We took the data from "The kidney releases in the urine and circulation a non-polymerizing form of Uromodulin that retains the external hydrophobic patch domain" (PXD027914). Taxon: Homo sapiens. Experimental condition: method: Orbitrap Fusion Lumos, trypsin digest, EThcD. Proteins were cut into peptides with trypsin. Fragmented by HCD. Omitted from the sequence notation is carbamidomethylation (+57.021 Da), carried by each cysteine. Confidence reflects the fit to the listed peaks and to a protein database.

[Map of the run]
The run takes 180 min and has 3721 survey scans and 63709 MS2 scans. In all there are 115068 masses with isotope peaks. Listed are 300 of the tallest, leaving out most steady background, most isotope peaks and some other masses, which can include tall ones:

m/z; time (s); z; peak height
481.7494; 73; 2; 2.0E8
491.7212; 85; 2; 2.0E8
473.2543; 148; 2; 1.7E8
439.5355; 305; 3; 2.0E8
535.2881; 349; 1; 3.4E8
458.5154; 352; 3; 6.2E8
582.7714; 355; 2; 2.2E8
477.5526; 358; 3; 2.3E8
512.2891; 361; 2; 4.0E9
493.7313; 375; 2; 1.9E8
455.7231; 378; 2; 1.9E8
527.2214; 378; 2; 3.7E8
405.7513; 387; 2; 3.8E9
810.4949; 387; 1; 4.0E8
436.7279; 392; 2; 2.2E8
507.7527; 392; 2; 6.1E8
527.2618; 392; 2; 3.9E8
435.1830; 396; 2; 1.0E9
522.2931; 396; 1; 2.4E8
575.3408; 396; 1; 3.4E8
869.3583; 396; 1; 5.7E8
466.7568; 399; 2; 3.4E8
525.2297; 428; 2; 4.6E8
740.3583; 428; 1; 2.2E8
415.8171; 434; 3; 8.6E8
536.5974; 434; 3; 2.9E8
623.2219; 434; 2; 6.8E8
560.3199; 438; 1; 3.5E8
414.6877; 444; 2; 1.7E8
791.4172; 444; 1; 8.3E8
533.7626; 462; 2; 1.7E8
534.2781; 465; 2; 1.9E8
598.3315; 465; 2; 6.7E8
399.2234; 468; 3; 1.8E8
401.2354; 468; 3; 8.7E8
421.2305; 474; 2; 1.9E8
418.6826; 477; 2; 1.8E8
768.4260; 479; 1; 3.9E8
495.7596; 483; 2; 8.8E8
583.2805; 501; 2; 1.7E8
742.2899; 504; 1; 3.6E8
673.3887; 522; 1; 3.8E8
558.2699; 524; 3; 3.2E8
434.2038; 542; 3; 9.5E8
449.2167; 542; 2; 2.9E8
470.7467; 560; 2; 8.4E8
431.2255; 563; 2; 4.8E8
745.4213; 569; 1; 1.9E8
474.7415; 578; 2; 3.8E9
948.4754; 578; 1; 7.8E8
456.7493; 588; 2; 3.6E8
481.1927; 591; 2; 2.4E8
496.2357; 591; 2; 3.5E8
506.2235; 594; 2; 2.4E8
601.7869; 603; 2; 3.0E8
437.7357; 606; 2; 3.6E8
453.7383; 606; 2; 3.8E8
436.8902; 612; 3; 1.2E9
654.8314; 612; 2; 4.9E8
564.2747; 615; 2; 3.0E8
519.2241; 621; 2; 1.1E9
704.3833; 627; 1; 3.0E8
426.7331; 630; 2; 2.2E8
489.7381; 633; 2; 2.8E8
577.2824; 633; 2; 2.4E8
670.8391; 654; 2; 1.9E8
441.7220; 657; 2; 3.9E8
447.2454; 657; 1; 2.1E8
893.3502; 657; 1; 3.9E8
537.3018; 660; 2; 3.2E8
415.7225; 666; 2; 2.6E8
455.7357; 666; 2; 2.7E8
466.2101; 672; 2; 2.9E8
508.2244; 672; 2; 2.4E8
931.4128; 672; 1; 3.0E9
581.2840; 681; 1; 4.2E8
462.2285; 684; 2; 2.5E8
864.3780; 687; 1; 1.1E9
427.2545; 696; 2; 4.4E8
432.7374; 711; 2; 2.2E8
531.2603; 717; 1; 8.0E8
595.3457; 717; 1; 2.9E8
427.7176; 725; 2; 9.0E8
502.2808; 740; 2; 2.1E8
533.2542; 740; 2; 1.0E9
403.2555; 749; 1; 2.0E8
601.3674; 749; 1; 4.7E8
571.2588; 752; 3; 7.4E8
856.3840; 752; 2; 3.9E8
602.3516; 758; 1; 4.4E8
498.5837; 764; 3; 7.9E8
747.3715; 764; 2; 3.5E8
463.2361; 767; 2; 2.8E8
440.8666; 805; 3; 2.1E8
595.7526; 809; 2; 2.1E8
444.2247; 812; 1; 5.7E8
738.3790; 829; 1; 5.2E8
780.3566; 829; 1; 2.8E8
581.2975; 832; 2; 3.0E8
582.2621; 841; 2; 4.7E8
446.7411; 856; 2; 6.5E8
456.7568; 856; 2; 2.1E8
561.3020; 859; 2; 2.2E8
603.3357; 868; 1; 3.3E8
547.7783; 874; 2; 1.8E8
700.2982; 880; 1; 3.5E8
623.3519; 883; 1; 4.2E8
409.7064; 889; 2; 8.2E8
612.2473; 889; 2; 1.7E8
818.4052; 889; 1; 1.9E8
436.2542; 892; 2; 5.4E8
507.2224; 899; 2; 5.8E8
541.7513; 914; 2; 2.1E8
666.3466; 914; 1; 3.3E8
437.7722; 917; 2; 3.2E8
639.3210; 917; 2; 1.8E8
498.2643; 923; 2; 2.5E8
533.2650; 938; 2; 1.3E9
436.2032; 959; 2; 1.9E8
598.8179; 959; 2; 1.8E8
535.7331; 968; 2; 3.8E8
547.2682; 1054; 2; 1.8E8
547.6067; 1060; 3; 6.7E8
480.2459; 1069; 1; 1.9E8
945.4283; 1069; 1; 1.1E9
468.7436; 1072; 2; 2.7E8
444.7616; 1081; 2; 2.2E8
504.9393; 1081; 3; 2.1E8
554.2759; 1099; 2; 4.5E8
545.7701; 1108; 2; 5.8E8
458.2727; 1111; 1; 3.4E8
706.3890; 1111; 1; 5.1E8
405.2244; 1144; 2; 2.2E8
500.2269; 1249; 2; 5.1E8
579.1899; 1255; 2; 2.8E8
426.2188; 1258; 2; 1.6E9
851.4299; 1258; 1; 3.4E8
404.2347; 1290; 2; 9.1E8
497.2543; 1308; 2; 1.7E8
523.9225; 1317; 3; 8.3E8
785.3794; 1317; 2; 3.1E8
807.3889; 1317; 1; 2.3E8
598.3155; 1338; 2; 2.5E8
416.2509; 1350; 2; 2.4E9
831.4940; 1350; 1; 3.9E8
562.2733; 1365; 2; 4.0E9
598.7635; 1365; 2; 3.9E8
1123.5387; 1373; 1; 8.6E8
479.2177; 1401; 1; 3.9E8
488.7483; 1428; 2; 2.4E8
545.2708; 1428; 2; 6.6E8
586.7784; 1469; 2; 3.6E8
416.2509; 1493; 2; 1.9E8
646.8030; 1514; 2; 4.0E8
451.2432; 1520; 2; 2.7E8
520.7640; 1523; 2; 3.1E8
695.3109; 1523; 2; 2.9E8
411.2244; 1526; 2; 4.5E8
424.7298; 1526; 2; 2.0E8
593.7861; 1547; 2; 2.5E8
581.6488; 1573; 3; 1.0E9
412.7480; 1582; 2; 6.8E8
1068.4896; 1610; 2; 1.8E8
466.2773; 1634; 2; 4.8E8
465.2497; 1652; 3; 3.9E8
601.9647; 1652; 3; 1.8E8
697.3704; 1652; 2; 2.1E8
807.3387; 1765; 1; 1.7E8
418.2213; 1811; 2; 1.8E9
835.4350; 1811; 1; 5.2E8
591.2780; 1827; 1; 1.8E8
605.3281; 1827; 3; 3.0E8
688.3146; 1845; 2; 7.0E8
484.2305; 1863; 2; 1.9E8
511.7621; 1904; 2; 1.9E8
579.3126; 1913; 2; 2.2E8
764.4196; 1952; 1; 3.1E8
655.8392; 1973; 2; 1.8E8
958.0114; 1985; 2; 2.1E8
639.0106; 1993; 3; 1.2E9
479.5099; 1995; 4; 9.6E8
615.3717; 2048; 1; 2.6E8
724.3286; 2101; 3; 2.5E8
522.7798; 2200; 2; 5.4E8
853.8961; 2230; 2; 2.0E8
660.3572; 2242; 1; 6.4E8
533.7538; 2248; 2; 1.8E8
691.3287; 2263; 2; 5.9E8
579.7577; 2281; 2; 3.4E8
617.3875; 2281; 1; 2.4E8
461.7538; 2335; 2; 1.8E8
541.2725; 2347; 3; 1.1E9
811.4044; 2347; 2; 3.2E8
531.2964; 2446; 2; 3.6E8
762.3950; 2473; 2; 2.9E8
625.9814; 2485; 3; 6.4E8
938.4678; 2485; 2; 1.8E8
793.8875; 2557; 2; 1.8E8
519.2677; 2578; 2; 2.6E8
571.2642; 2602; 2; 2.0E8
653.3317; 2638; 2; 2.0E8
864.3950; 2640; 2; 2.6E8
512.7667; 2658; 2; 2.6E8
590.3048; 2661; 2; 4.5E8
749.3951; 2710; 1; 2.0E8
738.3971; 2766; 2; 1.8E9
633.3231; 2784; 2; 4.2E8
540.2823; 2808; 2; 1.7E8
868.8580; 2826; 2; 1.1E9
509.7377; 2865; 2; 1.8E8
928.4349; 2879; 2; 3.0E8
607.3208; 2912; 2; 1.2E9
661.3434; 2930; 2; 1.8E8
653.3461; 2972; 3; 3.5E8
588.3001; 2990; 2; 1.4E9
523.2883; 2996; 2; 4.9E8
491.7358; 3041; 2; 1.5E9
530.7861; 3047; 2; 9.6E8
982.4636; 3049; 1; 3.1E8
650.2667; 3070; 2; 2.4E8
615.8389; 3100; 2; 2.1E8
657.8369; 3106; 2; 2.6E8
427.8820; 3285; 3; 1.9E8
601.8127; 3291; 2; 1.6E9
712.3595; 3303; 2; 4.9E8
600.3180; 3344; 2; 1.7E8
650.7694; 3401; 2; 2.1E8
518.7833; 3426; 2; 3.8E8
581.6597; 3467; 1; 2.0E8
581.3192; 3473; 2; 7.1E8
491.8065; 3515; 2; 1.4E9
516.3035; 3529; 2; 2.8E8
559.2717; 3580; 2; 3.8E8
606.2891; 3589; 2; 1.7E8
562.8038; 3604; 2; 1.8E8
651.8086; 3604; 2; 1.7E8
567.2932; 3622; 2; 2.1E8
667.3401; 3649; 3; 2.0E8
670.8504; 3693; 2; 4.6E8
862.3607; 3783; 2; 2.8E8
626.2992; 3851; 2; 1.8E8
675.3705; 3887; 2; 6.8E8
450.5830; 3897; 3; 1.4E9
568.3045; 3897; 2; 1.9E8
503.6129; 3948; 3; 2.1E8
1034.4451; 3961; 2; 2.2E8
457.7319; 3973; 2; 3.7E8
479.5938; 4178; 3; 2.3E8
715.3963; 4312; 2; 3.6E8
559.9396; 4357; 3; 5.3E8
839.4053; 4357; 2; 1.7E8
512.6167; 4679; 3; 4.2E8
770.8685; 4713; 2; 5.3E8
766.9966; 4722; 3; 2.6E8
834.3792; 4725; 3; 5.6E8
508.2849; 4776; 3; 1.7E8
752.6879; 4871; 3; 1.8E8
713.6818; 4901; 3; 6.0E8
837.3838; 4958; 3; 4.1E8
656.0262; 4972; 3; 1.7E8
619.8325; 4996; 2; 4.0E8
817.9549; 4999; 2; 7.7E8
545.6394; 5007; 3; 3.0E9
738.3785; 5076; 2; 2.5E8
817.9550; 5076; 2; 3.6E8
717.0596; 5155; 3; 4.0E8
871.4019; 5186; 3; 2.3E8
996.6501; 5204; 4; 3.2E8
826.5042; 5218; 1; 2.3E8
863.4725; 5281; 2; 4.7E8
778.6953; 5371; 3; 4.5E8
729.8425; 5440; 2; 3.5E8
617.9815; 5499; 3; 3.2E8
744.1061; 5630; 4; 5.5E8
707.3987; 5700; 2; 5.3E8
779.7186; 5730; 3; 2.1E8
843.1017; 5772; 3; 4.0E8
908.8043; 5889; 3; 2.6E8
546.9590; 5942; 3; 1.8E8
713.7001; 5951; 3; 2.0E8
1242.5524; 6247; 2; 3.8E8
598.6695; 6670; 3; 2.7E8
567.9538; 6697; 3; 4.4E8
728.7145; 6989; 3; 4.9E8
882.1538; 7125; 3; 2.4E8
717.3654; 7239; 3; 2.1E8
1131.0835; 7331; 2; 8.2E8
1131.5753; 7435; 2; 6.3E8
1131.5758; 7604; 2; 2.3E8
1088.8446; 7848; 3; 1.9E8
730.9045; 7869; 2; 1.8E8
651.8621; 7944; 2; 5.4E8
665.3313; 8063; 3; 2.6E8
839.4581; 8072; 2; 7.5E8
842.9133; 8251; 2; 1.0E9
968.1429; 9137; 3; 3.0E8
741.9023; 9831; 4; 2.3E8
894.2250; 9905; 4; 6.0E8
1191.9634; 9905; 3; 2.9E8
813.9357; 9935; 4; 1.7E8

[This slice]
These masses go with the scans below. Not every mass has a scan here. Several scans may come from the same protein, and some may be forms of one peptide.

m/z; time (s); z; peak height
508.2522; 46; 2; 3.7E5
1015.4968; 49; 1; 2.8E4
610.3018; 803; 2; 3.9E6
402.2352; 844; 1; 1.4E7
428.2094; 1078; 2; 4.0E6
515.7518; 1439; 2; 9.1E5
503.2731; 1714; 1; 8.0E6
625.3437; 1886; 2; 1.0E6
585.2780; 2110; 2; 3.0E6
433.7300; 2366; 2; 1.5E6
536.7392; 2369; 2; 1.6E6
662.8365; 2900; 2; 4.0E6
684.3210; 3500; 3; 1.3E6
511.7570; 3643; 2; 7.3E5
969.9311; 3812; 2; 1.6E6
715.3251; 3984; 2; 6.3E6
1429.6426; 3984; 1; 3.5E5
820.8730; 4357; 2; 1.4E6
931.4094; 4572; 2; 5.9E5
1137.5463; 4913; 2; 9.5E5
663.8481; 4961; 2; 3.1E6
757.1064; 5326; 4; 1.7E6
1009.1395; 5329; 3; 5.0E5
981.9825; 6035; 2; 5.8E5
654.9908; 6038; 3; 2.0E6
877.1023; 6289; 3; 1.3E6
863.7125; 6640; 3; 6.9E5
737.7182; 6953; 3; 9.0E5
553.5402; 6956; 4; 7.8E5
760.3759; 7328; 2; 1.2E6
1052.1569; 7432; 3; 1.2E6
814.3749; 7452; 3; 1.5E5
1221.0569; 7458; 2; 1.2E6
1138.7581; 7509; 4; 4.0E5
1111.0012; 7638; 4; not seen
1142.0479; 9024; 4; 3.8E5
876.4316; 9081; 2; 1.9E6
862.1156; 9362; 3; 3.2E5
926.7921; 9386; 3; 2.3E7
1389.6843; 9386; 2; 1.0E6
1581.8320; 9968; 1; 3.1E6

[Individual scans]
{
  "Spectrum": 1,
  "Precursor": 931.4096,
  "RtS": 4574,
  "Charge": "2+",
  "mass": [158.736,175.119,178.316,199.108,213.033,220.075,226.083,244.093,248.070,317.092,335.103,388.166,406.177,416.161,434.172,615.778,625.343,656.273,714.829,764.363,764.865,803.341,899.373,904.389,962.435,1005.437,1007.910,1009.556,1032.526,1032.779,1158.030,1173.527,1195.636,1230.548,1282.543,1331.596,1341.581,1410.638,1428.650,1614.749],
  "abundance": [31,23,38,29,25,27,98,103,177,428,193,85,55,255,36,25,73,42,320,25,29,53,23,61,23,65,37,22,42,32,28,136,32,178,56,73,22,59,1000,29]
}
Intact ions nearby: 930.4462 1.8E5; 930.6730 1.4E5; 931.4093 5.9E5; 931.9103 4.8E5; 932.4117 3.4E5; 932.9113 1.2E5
Peptide candidates:
1. SCSVPTGPATTFCSFDK | 99%
Ion assignments:
656.273 y5
803.341 y6
904.389 y7
1005.437 y8
1173.527 y10
1230.548 y11
615.778 y11^2
1331.596 y12
1428.650 y13
714.829 y13^2
764.363 y14^2
1614.749 y15
248.070 b2
335.103 b3
434.172 b4
1410.638 y13-H2O
317.092 b3-H2O
416.161 b4-H2O
220.075 a2
406.177 a4
199.108 internal PT
764.865 y14^2 isotope

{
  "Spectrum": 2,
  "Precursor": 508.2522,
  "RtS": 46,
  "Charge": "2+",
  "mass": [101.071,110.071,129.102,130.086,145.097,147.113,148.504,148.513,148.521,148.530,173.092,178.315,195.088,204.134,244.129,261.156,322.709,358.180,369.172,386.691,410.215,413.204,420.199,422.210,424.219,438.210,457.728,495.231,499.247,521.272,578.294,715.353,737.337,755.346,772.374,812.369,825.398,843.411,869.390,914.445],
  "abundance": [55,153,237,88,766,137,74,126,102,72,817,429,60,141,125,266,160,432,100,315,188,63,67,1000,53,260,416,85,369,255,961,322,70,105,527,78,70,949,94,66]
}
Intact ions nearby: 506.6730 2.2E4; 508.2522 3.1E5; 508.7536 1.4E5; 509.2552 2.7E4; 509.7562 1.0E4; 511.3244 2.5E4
Peptide candidates:
1. TAAGHGPYGGK | 99%
Ion assignments:
147.113 y1
204.134 y2
261.156 y3
424.219 y4
521.272 y5
578.294 y6
715.353 y7
358.180 y7^2
772.374 y8
386.691 y8^2
843.411 y9
422.210 y9^2
914.445 y10
457.728 y10^2
173.092 b2
244.129 b3
438.210 b5
495.231 b6
755.346 b8
812.369 b9
869.390 b10
129.102 y1-H2O
130.086 y1-NH3
420.199 b5-H2O
737.337 b8-H2O
369.172 b8-H2O^2
145.097 a2
410.215 a5
499.247 precursor-H2O^2
195.088 internal GH
110.071 immonium H

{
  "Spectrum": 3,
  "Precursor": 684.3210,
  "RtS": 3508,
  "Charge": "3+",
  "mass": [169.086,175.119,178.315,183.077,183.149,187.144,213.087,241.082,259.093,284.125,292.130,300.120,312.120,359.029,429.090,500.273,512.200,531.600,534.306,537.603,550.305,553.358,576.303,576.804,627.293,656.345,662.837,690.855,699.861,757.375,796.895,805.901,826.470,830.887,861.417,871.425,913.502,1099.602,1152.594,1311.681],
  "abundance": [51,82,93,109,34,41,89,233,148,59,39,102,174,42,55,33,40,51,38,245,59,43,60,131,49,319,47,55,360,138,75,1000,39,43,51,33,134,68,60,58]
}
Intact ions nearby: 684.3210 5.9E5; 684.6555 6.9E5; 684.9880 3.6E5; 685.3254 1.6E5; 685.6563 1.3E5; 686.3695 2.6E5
Peptide candidates:
1. [-17.0265]-QAEEPDSPDSVSSWHLKR | 99%
Ion assignments:
175.119 y1
553.358 y4
826.470 y6
913.502 y7
1099.602 y9
550.305 y9^2
1311.681 y11
656.345 y11^2
699.861 y12^2
757.375 y13^2
805.901 y14^2
183.077 b2
312.120 b3
690.855 y12-H2O^2
796.895 y14-H2O^2
861.417 y15-H2O^2
284.125 a3
213.087 internal PD
241.082 internal EE-H2O
259.093 internal EE
300.120 internal PDS
512.200 internal PDSPD

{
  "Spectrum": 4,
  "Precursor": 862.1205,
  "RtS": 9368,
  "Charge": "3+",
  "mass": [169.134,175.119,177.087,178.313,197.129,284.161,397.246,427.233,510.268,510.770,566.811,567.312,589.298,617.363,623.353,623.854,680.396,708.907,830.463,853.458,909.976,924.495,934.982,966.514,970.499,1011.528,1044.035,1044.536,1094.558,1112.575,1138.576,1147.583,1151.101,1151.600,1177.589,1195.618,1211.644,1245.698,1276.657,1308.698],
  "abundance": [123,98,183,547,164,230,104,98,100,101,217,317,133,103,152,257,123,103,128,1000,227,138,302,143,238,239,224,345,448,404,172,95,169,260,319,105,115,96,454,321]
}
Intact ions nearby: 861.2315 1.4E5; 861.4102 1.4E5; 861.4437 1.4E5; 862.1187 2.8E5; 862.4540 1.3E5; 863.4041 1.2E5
Peptide candidates:
1. SPVLTFAGGLPDVPVTSAPVTAFYR, carrying a sodium ion in place of a proton (+21.982 Da) at an undetermined site | 90%
Ion assignments:
175.119 y1
853.458 y7
427.233 y7^2
924.495 y8
1011.528 y9
1112.575 y10
1211.644 y11
1308.698 y12
934.982 y18^2
970.499 y19^2
1044.035 y20^2
1094.558 y21^2
1151.101 y22^2
284.161 b3
397.246 b4
1177.589 b12
1276.657 b13
169.134 internal PV-CO
197.129 internal PV
1044.536 y20^2 isotope
1151.600 y22^2 isotope

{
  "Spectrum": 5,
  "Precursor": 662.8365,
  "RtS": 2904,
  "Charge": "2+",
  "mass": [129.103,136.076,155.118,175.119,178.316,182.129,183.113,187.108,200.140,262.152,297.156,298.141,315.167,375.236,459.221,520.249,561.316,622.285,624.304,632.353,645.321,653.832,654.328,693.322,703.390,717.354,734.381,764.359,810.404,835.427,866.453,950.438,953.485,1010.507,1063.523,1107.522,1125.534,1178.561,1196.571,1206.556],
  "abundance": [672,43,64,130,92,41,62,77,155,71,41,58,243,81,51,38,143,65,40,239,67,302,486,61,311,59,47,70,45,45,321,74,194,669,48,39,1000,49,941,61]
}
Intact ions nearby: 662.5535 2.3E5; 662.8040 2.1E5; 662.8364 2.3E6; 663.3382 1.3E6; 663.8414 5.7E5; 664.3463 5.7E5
Peptide candidates:
1. KADGSYAAWLSR | 99%
Ion assignments:
175.119 y1
262.152 y2
375.236 y3
561.316 y4
632.353 y5
703.390 y6
866.453 y7
953.485 y8
1010.507 y9
1125.534 y10
1196.571 y11
200.140 b2
315.167 b3
459.221 b5
622.285 b6
693.322 b7
764.359 b8
950.438 b9
1063.523 b10
1107.522 y10-H2O
1178.561 y11-H2O
182.129 b2-H2O
183.113 b2-NH3
297.156 b3-H2O
298.141 b3-NH3
653.832 precursor-H2O^2
654.328 precursor-NH3^2
136.076 immonium Y

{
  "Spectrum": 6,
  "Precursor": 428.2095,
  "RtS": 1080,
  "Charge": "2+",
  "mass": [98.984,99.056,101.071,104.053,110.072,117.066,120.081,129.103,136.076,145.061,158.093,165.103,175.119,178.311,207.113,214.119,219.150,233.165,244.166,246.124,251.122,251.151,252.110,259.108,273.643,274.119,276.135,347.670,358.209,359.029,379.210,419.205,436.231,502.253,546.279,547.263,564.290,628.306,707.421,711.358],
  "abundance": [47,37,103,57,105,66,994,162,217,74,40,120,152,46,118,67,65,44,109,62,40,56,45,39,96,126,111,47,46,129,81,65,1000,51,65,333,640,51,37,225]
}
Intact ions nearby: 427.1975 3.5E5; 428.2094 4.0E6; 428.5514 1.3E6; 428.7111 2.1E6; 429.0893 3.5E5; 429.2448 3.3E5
Peptide candidates:
1. GSFQGGFR | 99%
Ion assignments:
175.119 y1
379.210 y3
436.231 y4
564.290 y5
711.358 y6
145.061 b2
158.093 y1-NH3
547.263 y5-NH3
347.670 y6-NH3^2
274.119 b3-H2O
117.066 a2
419.205 precursor-H2O^2
276.135 internal FQ
101.071 immonium Q
120.081 immonium F

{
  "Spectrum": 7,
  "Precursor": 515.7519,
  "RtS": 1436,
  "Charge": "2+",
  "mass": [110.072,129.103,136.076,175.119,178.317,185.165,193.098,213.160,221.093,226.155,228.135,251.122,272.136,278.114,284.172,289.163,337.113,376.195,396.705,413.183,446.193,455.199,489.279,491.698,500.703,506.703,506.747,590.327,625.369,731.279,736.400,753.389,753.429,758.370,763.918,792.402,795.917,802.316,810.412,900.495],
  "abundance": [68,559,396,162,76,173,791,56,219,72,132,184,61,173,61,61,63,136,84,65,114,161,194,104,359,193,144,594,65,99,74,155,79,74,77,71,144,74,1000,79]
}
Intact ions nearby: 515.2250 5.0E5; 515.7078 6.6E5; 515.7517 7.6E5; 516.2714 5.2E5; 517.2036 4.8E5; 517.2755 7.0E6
Peptide candidates:
1. GYGYTINSR | 98%
Ion assignments:
175.119 y1
376.195 y3
489.279 y4
590.327 y5
753.389 y6
810.412 y7
221.093 b2
278.114 b3
792.402 y7-H2O
396.705 y7-H2O^2
193.098 a2
506.747 precursor-H2O^2
228.135 internal IN
136.076 immonium Y

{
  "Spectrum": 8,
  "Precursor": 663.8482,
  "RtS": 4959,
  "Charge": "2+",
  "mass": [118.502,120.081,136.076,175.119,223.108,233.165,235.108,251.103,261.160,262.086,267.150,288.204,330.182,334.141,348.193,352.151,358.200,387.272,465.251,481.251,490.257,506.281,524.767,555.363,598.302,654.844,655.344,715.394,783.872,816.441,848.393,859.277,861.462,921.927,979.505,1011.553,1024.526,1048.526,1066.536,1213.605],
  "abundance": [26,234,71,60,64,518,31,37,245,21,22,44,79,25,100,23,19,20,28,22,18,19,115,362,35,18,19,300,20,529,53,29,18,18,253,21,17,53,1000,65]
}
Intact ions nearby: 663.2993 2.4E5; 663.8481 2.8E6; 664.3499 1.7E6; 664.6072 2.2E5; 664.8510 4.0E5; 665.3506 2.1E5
Peptide candidates:
1. LFSYTCPAVLR | 99%
Ion assignments:
175.119 y1
288.204 y2
387.272 y3
555.363 y5
715.394 y6
358.200 y6^2
816.441 y7
979.505 y8
490.257 y8^2
1066.536 y9
1213.605 y10
261.160 b2
348.193 b3
481.251 y8-H2O^2
1048.526 y9-H2O
524.767 y9-H2O^2
598.302 y10-H2O^2
330.182 b3-H2O
233.165 a2
654.844 precursor-H2O^2
223.108 internal SY-CO
235.108 internal FS
251.103 internal SY
262.086 internal TC
334.141 internal SYT-H2O
352.151 internal SYT
120.081 immonium F
136.076 immonium Y
655.344 precursor-H2O^2 isotope

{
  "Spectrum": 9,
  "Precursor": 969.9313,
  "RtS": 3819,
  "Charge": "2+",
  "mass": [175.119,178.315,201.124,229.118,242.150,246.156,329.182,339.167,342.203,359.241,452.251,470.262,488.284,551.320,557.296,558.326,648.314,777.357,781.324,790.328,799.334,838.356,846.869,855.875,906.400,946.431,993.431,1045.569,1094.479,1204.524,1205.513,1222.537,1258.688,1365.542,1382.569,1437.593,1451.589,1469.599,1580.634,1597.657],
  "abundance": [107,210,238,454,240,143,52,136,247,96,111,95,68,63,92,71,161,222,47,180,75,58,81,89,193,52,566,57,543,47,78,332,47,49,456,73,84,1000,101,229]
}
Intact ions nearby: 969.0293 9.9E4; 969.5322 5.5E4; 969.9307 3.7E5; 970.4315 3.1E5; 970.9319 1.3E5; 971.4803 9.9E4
Peptide candidates:
1. DILQSCQTSEECELAR | 99%
Ion assignments:
175.119 y1
246.156 y2
359.241 y3
488.284 y4
648.314 y5
777.357 y6
906.400 y7
993.431 y8
1094.479 y9
1222.537 y10
1382.569 y11
1469.599 y12
1597.657 y13
799.334 y13^2
855.875 y14^2
229.118 b2
342.203 b3
470.262 b4
557.296 b5
946.431 b8
1451.589 b12
1580.634 b13
1204.524 y10-H2O
1205.513 y10-NH3
1365.542 y11-NH3
790.328 y13-H2O^2
846.869 y14-H2O^2
452.251 b4-H2O
201.124 a2
242.150 internal LQ
329.182 internal LQS

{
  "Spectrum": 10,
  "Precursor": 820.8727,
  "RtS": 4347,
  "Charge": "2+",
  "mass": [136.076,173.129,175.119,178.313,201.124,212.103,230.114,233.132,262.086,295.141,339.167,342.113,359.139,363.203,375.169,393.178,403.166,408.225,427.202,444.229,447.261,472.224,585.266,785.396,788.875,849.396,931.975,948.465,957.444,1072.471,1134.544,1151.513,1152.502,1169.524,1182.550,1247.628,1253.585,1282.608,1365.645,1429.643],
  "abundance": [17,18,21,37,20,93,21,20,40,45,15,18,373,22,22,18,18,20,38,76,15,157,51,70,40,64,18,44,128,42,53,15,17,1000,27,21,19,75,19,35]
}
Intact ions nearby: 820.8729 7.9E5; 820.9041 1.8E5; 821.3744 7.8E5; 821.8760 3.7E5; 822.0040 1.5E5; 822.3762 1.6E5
Peptide candidates:
1. PNM[+15.9949]IPDGDFNSYVR | 99%
Ion assignments:
175.119 y1
785.396 y6
957.444 y8
1072.471 y9
1169.524 y10
585.266 y10^2
1282.608 y11
1429.643 y12
212.103 b2
359.139 b3
472.224 b4
1151.513 y10-H2O
1152.502 y10-NH3
1365.645 y12-CH4SO
295.141 b3-CH4SO
342.113 b3-NH3
408.225 b4-CH4SO
444.229 a4
788.875 precursor-CH4SO^2
262.086 internal NM[+15.9949]
375.169 internal NM[+15.9949]I
136.076 immonium Y

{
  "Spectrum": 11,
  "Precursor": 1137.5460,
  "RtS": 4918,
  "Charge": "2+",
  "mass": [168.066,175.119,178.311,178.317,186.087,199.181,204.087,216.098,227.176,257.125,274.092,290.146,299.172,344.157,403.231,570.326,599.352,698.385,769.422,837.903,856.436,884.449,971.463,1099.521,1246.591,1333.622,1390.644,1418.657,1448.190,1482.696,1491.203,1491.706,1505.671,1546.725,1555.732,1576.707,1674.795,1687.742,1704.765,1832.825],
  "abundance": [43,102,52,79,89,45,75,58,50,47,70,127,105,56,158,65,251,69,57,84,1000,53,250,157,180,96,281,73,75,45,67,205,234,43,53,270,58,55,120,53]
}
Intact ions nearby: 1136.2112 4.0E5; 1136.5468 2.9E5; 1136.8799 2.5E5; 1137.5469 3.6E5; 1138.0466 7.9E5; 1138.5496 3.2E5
Peptide candidates:
1. LLSQQQADGSFQDPCPVLDR | 99%
Ion assignments:
175.119 y1
290.146 y2
403.231 y3
599.352 y5
856.436 y7
971.463 y8
1099.521 y9
1246.591 y10
1333.622 y11
1390.644 y12
1505.671 y13
1576.707 y14
1704.765 y15
1832.825 y16
227.176 b2
570.326 b5
698.385 b6
769.422 b7
884.449 b8
1418.657 b13
1687.742 y15-NH3
199.181 a2
216.098 internal SQ
257.125 internal QQ
344.157 internal SQQ

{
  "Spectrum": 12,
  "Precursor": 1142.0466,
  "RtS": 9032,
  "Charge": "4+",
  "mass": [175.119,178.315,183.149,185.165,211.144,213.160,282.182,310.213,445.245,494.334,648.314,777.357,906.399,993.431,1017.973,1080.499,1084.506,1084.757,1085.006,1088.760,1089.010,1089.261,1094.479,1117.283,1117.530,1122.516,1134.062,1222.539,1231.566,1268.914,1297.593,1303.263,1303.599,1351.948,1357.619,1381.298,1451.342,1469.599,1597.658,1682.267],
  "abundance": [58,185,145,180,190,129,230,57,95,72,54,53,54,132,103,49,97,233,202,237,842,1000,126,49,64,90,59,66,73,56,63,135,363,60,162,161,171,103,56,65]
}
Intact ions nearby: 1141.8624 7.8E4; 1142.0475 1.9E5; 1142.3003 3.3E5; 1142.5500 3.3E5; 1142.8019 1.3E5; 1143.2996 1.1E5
Peptide candidates:
1. VLPLAYSQETVSFYEDLKNHYKDILQSCQTSEECELAR at M+1 | 80%
Ion assignments:
175.119 y1
648.314 y5
777.357 y6
906.399 y7
993.431 y8
1094.479 y9
1222.539 y10
1469.599 y12
1597.658 y13
1682.267 y27^2
1231.566 y30^3
1303.263 y32^3
1357.619 y33^3
1381.298 y34^3
1451.342 y36^3
1088.760 y36^4
213.160 b2
310.213 b3
494.334 b5
185.165 a2
282.182 internal PLA
445.245 internal PLAY
1089.010 y36^4 isotope
1089.261 y36^4 2nd isotope
1303.599 y32^3 isotope

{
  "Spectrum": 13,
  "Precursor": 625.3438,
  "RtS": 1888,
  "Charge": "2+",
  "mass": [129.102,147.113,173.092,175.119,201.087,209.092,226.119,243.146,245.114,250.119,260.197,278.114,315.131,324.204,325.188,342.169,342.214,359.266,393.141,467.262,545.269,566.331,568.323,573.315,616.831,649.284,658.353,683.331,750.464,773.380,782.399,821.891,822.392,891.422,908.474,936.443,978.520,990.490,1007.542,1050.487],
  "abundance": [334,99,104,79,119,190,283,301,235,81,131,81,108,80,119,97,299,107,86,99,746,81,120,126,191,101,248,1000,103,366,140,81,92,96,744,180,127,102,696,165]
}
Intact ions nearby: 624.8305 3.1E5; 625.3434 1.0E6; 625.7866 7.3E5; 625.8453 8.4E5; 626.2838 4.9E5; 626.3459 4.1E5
Peptide candidates:
1. NKVGDDYVVLK | 99%
Ion assignments:
147.113 y1
260.197 y2
359.266 y3
908.474 y8
1007.542 y9
568.323 y10^2
243.146 b2
342.214 b3
891.422 b8
990.490 b9
129.102 y1-H2O
226.119 b2-NH3
324.204 b3-H2O
325.188 b3-NH3
616.831 precursor-NH3^2

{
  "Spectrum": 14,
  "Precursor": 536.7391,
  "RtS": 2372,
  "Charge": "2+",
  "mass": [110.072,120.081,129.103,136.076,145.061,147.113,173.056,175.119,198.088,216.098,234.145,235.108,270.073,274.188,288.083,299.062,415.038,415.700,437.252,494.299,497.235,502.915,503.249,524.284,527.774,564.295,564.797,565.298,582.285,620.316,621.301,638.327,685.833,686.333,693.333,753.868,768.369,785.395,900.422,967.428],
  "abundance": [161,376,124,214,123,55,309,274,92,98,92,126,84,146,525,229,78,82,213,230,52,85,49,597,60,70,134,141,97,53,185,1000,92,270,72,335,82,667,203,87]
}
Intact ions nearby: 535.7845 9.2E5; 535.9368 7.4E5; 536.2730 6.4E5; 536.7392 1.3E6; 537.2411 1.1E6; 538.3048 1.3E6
Peptide candidates:
1. DGDFNSYVR | 99%
Ion assignments:
175.119 y1
274.188 y2
437.252 y3
524.284 y4
638.327 y5
785.395 y6
900.422 y7
173.056 b2
288.083 b3
620.316 y5-H2O
621.301 y5-NH3
768.369 y6-NH3
270.073 b3-H2O
145.061 a2
120.081 immonium F
136.076 immonium Y

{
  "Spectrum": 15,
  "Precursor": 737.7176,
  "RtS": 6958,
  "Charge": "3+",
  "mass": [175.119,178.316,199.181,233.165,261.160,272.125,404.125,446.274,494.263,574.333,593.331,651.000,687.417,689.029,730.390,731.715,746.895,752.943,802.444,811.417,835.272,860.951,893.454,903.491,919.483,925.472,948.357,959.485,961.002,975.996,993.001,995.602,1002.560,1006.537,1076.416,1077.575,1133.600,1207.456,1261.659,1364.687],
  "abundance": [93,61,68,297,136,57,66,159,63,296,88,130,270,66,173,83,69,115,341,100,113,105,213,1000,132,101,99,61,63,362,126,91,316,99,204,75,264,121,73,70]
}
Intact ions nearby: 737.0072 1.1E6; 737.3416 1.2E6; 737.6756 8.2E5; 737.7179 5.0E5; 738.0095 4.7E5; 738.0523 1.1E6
Peptide candidates:
1. FLTEVEKN[+0.9840]ATALYHVEAFK | 95%
Ion assignments:
494.263 y4
593.331 y5
730.390 y6
893.454 y7
1006.537 y8
1077.575 y9
1364.687 y12
746.895 y13^2
811.417 y14^2
860.951 y15^2
925.472 y16^2
975.996 y17^2
651.000 y17^3
261.160 b2
959.485 b17^2
233.165 a2
731.715 precursor-H2O^3

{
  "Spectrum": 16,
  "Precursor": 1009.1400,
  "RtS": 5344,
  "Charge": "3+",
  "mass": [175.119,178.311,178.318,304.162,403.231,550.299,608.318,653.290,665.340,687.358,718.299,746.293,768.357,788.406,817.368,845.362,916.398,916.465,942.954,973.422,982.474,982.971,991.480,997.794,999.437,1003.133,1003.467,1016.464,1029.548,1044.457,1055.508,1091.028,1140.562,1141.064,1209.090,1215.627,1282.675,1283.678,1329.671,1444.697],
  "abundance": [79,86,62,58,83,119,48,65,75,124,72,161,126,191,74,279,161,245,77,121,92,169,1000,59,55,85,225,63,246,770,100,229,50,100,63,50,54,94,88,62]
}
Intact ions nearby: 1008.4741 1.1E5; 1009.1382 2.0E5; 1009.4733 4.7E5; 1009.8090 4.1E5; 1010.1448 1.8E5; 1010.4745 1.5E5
Peptide candidates:
1. TFEACHVAGAPPGTGQDNWLQTHFVER | 99%
Ion assignments:
175.119 y1
304.162 y2
403.231 y3
550.299 y4
687.358 y5
788.406 y6
916.465 y7
1029.548 y8
1215.627 y9
608.318 y9^2
1329.671 y10
665.340 y10^2
1444.697 y11
942.954 y16^2
991.480 y17^2
1055.508 y19^2
1091.028 y20^2
1140.562 y21^2
1209.090 y22^2
746.293 b6
845.362 b7
916.398 b8
973.422 b9
1044.457 b10
982.474 y17-H2O^2
982.971 y17-NH3^2
718.299 a6
817.368 a7
1016.464 a10
1003.133 precursor-H2O^3
1003.467 precursor-NH3^3
1141.064 y21^2 isotope

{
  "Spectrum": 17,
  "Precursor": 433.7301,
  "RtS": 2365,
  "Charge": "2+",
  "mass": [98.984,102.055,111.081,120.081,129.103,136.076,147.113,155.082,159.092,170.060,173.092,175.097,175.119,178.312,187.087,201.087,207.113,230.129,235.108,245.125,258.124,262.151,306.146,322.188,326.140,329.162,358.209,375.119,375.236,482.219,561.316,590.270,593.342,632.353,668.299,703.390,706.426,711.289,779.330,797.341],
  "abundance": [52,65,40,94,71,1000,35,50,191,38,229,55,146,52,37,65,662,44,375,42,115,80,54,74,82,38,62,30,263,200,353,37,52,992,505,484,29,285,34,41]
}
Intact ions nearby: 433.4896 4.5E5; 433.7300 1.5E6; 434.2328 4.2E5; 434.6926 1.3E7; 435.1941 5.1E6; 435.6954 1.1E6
Compared with scan 5, the neutral mass is about 458.21 Da lighter. The peaks in common include that scan's y1, y2, y3, y4, y5 and y6. Shifted by that mass: that scan's b7 to 235.108 (b2 here), b8 to 306.146 (b3 here).
Peptide candidates:
1. YAAWLSR | 99%
Ion assignments:
175.119 y1
262.151 y2
375.236 y3
561.316 y4
632.353 y5
703.390 y6
235.108 b2
306.146 b3
245.125 y2-NH3
358.209 y3-NH3
207.113 a2
230.129 internal AW-CO
258.124 internal AW
329.162 internal AAW
136.076 immonium Y
159.092 immonium W

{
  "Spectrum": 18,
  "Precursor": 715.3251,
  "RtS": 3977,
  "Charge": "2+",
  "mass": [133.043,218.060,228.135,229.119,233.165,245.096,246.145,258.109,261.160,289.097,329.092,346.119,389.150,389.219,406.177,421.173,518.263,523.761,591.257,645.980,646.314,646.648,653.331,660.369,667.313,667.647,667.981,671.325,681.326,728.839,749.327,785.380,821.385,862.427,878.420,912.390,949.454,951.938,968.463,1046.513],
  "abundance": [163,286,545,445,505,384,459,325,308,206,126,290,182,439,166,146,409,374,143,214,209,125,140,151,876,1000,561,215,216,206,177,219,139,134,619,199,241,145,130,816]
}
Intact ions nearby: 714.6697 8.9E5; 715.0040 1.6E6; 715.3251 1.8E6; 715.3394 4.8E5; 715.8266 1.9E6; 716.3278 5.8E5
Peptide candidates:
1. FLQEYGTQGCQV | 99%
Ion assignments:
246.145 y2
406.177 y3
591.257 y5
749.327 y7
912.390 y8
261.160 b2
389.219 b3
518.263 b4
681.326 b5
228.135 y2-H2O
229.119 y2-NH3
389.150 y3-NH3
821.385 b7-H2O
233.165 a2
653.331 a5
346.119 internal QGC
421.173 internal QEY
133.043 immonium C(cam)

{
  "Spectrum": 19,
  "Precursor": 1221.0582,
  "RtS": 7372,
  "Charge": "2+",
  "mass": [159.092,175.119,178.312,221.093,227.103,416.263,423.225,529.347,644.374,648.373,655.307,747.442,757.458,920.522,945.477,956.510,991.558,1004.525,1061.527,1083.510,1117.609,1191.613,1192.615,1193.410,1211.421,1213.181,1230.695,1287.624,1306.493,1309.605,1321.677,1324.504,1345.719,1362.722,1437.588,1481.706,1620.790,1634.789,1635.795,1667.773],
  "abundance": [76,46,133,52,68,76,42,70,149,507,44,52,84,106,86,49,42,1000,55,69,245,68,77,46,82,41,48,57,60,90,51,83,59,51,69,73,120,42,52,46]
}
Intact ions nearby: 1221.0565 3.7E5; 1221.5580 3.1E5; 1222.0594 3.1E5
Peptide candidates:
1. LSQDM[+15.9949]DTCEDILPCVPFSVAK | 90%
Ion assignments:
648.373 y6
747.442 y7
1004.525 y9
1117.609 y10
1230.695 y11
1345.719 y12
1634.789 y14
1211.421 b10
1324.504 b11
1437.588 b12
1193.410 b10-H2O
1306.493 b11-H2O
1635.795 y14 isotope

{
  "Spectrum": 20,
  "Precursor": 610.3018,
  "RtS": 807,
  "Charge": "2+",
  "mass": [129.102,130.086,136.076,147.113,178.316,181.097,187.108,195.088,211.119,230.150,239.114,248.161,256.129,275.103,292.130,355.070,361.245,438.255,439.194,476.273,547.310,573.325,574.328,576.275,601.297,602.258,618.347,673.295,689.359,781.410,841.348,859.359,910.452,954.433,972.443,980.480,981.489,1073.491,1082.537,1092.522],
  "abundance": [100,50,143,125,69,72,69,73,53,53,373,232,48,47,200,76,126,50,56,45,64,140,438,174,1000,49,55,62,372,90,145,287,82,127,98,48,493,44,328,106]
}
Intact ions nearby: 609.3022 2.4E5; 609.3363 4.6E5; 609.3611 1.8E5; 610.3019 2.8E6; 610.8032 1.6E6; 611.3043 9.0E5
Peptide candidates:
1. HTAEYAAN[+0.9840]ITK | 99%
Ion assignments:
147.113 y1
248.161 y2
361.245 y3
476.273 y4
547.310 y5
618.347 y6
781.410 y7
910.452 y8
981.489 y9
1082.537 y10
239.114 b2
439.194 b4
602.258 b5
673.295 b6
859.359 b8
972.443 b9
1073.491 b10
129.102 y1-H2O
130.086 y1-NH3
230.150 y2-H2O
841.348 b8-H2O
954.433 b9-H2O
211.119 a2
601.297 precursor-H2O^2
136.076 immonium Y

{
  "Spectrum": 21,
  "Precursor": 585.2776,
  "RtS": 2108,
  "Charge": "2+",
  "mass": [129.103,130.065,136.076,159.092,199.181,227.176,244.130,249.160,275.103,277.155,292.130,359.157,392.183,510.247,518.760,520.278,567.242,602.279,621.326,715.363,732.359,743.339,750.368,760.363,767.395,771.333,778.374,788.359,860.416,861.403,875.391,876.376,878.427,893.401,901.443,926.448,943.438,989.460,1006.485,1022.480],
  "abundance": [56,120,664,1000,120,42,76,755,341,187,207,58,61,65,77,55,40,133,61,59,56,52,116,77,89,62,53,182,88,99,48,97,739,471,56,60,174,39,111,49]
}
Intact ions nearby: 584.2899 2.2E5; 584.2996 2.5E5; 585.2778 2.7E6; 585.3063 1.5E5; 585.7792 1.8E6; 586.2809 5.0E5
Peptide candidates:
1. YLDKTEQWS | 99%
Ion assignments:
292.130 y2
778.374 y6
893.401 y7
1006.485 y8
277.155 b2
392.183 b3
520.278 b4
621.326 b5
750.368 b6
878.427 b7
760.363 y6-H2O
875.391 y7-H2O
876.376 y7-NH3
989.460 y8-NH3
732.359 b6-H2O
860.416 b7-H2O
861.403 b7-NH3
249.160 a2
244.130 internal DK
359.157 internal TEQ
136.076 immonium Y
159.092 immonium W

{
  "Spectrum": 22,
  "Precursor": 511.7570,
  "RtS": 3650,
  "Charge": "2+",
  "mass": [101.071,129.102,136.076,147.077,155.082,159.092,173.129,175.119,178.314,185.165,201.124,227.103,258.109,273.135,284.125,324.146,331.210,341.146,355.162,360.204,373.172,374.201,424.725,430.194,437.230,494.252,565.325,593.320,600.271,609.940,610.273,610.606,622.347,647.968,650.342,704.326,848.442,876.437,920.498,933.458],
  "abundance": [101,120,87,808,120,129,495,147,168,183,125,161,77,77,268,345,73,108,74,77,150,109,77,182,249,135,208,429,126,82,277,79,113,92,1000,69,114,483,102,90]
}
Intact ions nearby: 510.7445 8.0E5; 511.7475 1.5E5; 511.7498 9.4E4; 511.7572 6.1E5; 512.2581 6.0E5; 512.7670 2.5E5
Peptide candidates:
1. WHLGVGPEGA | 99%
Ion assignments:
147.077 y2
373.172 y4
430.194 y5
324.146 b2
437.230 b3
494.252 b4
593.320 b5
650.342 b6
374.201 b7^2
876.437 b8
933.458 b9
258.109 y3-H2O
355.162 y4-H2O
565.325 a5
622.347 a6
848.442 a8
155.082 internal GP
227.103 internal PE
284.125 internal GPE
341.146 internal GPEG
159.092 immonium W

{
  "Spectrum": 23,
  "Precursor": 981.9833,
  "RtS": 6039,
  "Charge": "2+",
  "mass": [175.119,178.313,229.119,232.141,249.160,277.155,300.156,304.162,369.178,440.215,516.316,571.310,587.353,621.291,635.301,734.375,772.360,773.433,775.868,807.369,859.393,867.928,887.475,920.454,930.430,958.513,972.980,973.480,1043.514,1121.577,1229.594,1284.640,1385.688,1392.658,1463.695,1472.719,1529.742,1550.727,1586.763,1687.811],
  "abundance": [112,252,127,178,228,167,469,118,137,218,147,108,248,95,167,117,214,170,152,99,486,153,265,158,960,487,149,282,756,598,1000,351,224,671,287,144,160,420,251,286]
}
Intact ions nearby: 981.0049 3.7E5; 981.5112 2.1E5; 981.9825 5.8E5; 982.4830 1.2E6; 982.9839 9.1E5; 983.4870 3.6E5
Peptide candidates:
1. LDALSAYWIASHTTEER | 99%
Ion assignments:
175.119 y1
304.162 y2
635.301 y5
772.360 y6
859.393 y7
930.430 y8
1043.514 y9
1229.594 y10
1392.658 y11
1463.695 y12
1550.727 y13
775.868 y13^2
867.928 y15^2
229.119 b2
300.156 b3
571.310 b6
734.375 b7
920.454 b8
972.980 precursor-H2O^2
973.480 precursor-H2O^2 isotope

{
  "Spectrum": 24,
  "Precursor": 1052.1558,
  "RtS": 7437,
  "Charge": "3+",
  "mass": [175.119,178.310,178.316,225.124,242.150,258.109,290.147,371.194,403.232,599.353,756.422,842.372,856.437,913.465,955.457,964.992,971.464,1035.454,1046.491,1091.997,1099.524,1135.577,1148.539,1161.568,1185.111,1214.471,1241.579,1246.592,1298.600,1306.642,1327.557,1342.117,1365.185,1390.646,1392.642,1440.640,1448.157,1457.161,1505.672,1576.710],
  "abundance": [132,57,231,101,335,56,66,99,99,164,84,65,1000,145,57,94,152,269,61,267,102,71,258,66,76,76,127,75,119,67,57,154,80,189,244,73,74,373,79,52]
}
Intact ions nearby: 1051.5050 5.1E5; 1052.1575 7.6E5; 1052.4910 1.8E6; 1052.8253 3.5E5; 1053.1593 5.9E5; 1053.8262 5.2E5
Peptide candidates: none found

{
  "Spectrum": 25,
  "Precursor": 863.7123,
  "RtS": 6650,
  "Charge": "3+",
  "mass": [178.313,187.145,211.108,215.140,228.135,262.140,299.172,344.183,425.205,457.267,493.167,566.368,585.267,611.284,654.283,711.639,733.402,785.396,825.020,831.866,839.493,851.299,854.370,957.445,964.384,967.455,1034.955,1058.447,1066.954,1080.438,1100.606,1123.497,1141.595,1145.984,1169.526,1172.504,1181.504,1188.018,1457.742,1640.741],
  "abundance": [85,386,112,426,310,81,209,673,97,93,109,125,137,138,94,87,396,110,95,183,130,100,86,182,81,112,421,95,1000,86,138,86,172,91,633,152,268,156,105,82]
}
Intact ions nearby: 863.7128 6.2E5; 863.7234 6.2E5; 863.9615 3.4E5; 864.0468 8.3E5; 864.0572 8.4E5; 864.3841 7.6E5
Peptide candidates:
1. TLEIPGNSDPNMIPDGDFNSYVR with a calcium ion in place of two protons (+37.947 Da); the site is not settled | 40%
Ion assignments:
785.396 y6
957.445 y8
1169.526 y10
585.267 y10^2
215.140 b2
344.183 b3
457.267 b4
187.145 a2

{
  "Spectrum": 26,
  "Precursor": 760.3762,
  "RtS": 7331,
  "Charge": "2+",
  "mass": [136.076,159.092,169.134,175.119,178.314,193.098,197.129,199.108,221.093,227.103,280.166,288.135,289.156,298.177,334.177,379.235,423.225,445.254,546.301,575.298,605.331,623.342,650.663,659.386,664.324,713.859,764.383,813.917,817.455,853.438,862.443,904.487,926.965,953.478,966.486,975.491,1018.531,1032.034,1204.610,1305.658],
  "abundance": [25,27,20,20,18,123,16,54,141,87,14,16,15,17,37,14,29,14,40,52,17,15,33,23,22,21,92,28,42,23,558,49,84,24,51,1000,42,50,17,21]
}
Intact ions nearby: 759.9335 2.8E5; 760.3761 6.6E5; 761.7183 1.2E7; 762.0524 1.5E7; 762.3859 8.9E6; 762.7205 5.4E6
Peptide candidates: unidentified

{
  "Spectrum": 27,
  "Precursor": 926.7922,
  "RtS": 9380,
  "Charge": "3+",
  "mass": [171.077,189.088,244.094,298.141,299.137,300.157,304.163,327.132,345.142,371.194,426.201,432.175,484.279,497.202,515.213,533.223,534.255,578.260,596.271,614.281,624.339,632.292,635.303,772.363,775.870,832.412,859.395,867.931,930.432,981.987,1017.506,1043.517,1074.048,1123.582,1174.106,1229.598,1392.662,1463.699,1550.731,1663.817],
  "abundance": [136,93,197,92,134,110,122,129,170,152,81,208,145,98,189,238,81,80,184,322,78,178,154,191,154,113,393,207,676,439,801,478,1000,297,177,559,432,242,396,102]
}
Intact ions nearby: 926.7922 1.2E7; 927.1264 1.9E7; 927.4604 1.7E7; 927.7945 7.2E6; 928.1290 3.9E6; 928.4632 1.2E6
Compared with scan 23, this peptide measures about 815.40 Da heavier. Shared peaks include that scan's y8, y9, y10, y11, y12, y13, y13^2 and y15^2.
Peptide candidates:
1. STQDTVIALDALSAYWIASHTTEER | 99%
Ion assignments:
304.163 y2
534.255 y4
635.303 y5
772.363 y6
859.395 y7
930.432 y8
1043.517 y9
1229.598 y10
1392.662 y11
1463.699 y12
1550.731 y13
775.870 y13^2
1663.817 y14
832.412 y14^2
867.931 y15^2
981.987 y17^2
1017.506 y18^2
1074.048 y19^2
1123.582 y20^2
1174.106 y21^2
189.088 b2
432.175 b4
533.223 b5
632.292 b6
171.077 b2-H2O
299.137 b3-H2O
515.213 b5-H2O
614.281 b6-H2O
244.094 internal QD
300.157 internal ALD
327.132 internal TQD-H2O
345.142 internal TQD
371.194 internal ALDA

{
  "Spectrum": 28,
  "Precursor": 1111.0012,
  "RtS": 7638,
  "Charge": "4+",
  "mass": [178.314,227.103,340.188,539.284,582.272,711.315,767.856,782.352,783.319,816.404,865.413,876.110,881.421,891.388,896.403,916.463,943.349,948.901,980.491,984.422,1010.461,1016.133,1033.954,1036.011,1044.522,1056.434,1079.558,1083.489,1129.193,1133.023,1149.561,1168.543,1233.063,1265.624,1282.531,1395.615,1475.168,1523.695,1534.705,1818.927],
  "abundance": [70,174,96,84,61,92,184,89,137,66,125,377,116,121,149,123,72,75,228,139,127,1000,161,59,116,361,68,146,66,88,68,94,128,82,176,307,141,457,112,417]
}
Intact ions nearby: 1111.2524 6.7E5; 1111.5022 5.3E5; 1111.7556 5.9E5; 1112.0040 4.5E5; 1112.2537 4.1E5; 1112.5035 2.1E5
Peptide candidates:
1. ISCQFM[+15.9949]LCPELPPNCIEAVVVADSCPQCGQVGCVHAGHK | 90%
Ion assignments:
865.413 y8
1149.561 y11
1534.705 y14
767.856 y14^2
891.388 y16^2
948.901 y17^2
984.422 y18^2
1033.954 y19^2
1083.489 y20^2
1133.023 y21^2
1168.543 y22^2
1233.063 y23^2
1475.168 y27^2
1523.695 y28^2
1016.133 y28^3
1129.193 y31^3
783.319 b6
896.403 b7
1056.434 b8
1282.531 b10
1395.615 b11
227.103 internal PE
340.188 internal PEL
582.272 internal PPNCI
711.315 internal PPNCIE

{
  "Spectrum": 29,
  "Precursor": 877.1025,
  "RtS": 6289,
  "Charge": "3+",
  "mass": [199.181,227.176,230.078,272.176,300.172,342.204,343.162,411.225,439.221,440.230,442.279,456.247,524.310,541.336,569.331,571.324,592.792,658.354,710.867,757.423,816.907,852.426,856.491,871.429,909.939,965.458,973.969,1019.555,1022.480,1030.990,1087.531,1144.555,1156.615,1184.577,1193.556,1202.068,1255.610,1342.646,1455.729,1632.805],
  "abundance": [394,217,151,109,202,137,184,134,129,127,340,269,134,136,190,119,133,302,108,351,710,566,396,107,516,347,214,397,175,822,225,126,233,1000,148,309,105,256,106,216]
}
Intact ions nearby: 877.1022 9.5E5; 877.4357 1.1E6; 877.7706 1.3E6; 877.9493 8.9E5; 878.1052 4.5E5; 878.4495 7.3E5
Peptide candidates:
1. LLDNLNQDAPDTYHYVVSEPLGR | 99%
Ion assignments:
442.279 y4
571.324 y5
658.354 y6
757.423 y7
856.491 y8
1019.555 y9
1156.615 y10
710.867 y12^2
1632.805 y14
816.907 y14^2
852.426 y15^2
909.939 y16^2
973.969 y17^2
1030.990 y18^2
1087.531 y19^2
1144.555 y20^2
1202.068 y21^2
227.176 b2
342.204 b3
456.247 b4
569.331 b5
965.458 y17-NH3^2
1022.480 y18-NH3^2
1193.556 y21-NH3^2
439.221 b4-NH3
199.181 a2
541.336 a5
871.429 precursor-NH3^3
230.078 internal DN
343.162 internal LDN
Probably co-isolated: WLISAPAGPDGVTSPMR [z=2] - b2 300.172, y12 1184.577, y13 1255.610, y14 1342.646, y15 1455.729

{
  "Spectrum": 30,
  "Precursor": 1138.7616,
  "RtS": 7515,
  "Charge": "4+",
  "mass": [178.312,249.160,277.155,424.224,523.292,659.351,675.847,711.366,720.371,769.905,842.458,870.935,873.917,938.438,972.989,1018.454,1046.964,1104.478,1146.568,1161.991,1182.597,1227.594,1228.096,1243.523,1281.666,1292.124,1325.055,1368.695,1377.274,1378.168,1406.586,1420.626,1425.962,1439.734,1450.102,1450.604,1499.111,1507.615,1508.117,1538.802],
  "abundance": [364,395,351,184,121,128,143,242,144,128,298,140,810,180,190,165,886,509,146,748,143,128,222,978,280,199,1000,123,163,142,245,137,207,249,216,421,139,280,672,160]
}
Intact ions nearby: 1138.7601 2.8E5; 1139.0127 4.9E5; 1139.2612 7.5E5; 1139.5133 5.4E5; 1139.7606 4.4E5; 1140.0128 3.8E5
Peptide candidates:
1. YLFVYRPDQVSAVDSYYYDDGCEPCGN[+0.9840]DTFNREPAIVR | 85%
2. YLFVYRPDQVSAVDSYYYDDGCEPCGNDTFN[+0.9840]REPAIVR | 5%
Localization is not certain.
Ion assignments (top candidate):
659.351 y11^2
873.917 y15^2
938.438 y16^2
1018.454 y17^2
1046.964 y18^2
1104.478 y19^2
1161.991 y20^2
1243.523 y21^2
1325.055 y22^2
1406.586 y23^2
1450.102 y24^2
1507.615 y25^2
1425.962 y36^3
277.155 b2
424.224 b3
523.292 b4
842.458 b6
1182.597 b9
1281.666 b10
1368.695 b11
1439.734 b12
720.371 b12^2
1538.802 b13
769.905 b13^2
870.935 b15^2
1499.111 y25-NH3^2
675.847 b11-H2O^2
711.366 b12-H2O^2
249.160 a2
1450.604 y24^2 isotope
1508.117 y25^2 isotope

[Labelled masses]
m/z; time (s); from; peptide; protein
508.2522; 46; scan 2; TAAGHGPYGGK; EPHB6
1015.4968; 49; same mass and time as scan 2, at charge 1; TAAGHGPYGGK; EPHB6
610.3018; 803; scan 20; HTAEYAAN[+0.9840]ITK; ENPEP
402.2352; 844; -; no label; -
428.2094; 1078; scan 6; GSFQGGFR; C4A (or a close relative)
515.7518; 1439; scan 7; GYGYTINSR; MINPP1
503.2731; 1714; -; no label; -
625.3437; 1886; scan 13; NKVGDDYVVLK; MXRA5
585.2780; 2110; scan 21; YLDKTEQWS; C4A (or a close relative)
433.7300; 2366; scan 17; YAAWLSR; C4A (or a close relative)
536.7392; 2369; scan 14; DGDFNSYVR; C4A (or a close relative)
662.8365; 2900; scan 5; KADGSYAAWLSR; C4A (or a close relative)
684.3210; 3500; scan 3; [-17.0265]-QAEEPDSPDSVSSWHLKR; EPHB6
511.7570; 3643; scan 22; WHLGVGPEGA; ARSA
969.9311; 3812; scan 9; DILQSCQTSEECELAR; MINPP1
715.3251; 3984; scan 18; FLQEYGTQGCQV; C4A (or a close relative)
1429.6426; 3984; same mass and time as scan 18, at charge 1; FLQEYGTQGCQV; C4A (or a close relative)
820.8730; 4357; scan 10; PNM[+15.9949]IPDGDFNSYVR; C4A (or a close relative)
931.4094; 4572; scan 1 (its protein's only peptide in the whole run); SCSVPTGPATTFCSFDK; KRTAP3-1 (or a close relative), a contaminant (rests on one peptide)
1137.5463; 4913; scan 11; LLSQQQADGSFQDPCPVLDR; C4A
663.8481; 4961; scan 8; LFSYTCPAVLR; EPHB6
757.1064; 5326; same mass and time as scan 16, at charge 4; TFEACHVAGAPPGTGQDNWLQTHFVER; EPHB6
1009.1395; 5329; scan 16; TFEACHVAGAPPGTGQDNWLQTHFVER; EPHB6
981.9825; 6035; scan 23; LDALSAYWIASHTTEER; C4A (or a close relative)
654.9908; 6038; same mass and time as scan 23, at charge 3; LDALSAYWIASHTTEER; C4A (or a close relative)
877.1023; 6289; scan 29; LLDNLNQDAPDTYHYVVSEPLGR; DNASE1
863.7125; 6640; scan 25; TLEIPGNSDPNMIPDGDFNSYVR plus a calcium ion in place of two protons (+37.947 Da), site not determined (only a guess); C4A (or a close relative), if the peptide is right
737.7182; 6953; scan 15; FLTEVEKN[+0.9840]ATALYHVEAFK; MINPP1
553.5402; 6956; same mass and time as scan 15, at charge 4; FLTEVEKN[+0.9840]ATALYHVEAFK; MINPP1
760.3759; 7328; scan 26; no label; -
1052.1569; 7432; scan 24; no label; -
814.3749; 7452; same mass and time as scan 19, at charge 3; LSQDM[+15.9949]DTCEDILPCVPFSVAK; GAS6
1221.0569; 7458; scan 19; LSQDM[+15.9949]DTCEDILPCVPFSVAK; GAS6
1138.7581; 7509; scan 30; YLFVYRPDQVSAVDSYYYDDGCEPCGN[+0.9840]DTFNREPAIVR (site uncertain); DNASE1
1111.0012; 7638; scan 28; ISCQFM[+15.9949]LCPELPPNCIEAVVVADSCPQCGQVGCVHAGHK; FBLN2
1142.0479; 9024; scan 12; VLPLAYSQETVSFYEDLKNHYKDILQSCQTSEECELAR at M+1 (uncertain); MINPP1, if the peptide is right
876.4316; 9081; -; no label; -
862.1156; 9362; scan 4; SPVLTFAGGLPDVPVTSAPVTAFYR with a sodium ion in place of a proton (+21.982 Da) (unlocalised); GAS6
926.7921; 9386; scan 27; STQDTVIALDALSAYWIASHTTEER; C4A (or a close relative)
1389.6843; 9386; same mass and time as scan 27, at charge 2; STQDTVIALDALSAYWIASHTTEER; C4A (or a close relative)
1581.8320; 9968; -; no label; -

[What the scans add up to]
- Scans 2, 3, 8 and 16: 4 peptides of Ephrin type-B receptor 6 (EPHB6, O15197). These scans cover residues 71-97, 134-151, 227-237 and 564-574 of its 1021 residues.
- Scans 4 and 19: 2 peptides of Growth arrest-specific protein 6 (GAS6, Q14393). These scans cover residues 270-290 and 617-641 of its 678 residues.
- Scans 5, 6, 10, 11, 14, 17, 18, 21, 23 and 27: 10 peptides of Complement C4-A (C4A, P0C0L4). These scans cover residues 966-979, 1027-1035, 1061-1072, 1107-1126, 1293-1325 and 1733-1744 of its 1744 residues. 9 of the peptides could also come from a close relative. Scan 25 may belong here too.
- Scans 7, 9 and 15: 3 peptides of Multiple inositol polyphosphate phosphatase 1 (MINPP1, Q9UNW1). These scans cover residues 235-253, 326-334 and 464-479 of its 487 residues. Scan 12 may belong here too.
- Scans 29 and 30: 2 peptides of Deoxyribonuclease-1 (DNASE1, P24855). These scans cover residues 73-95 and 102-139 of its 282 residues.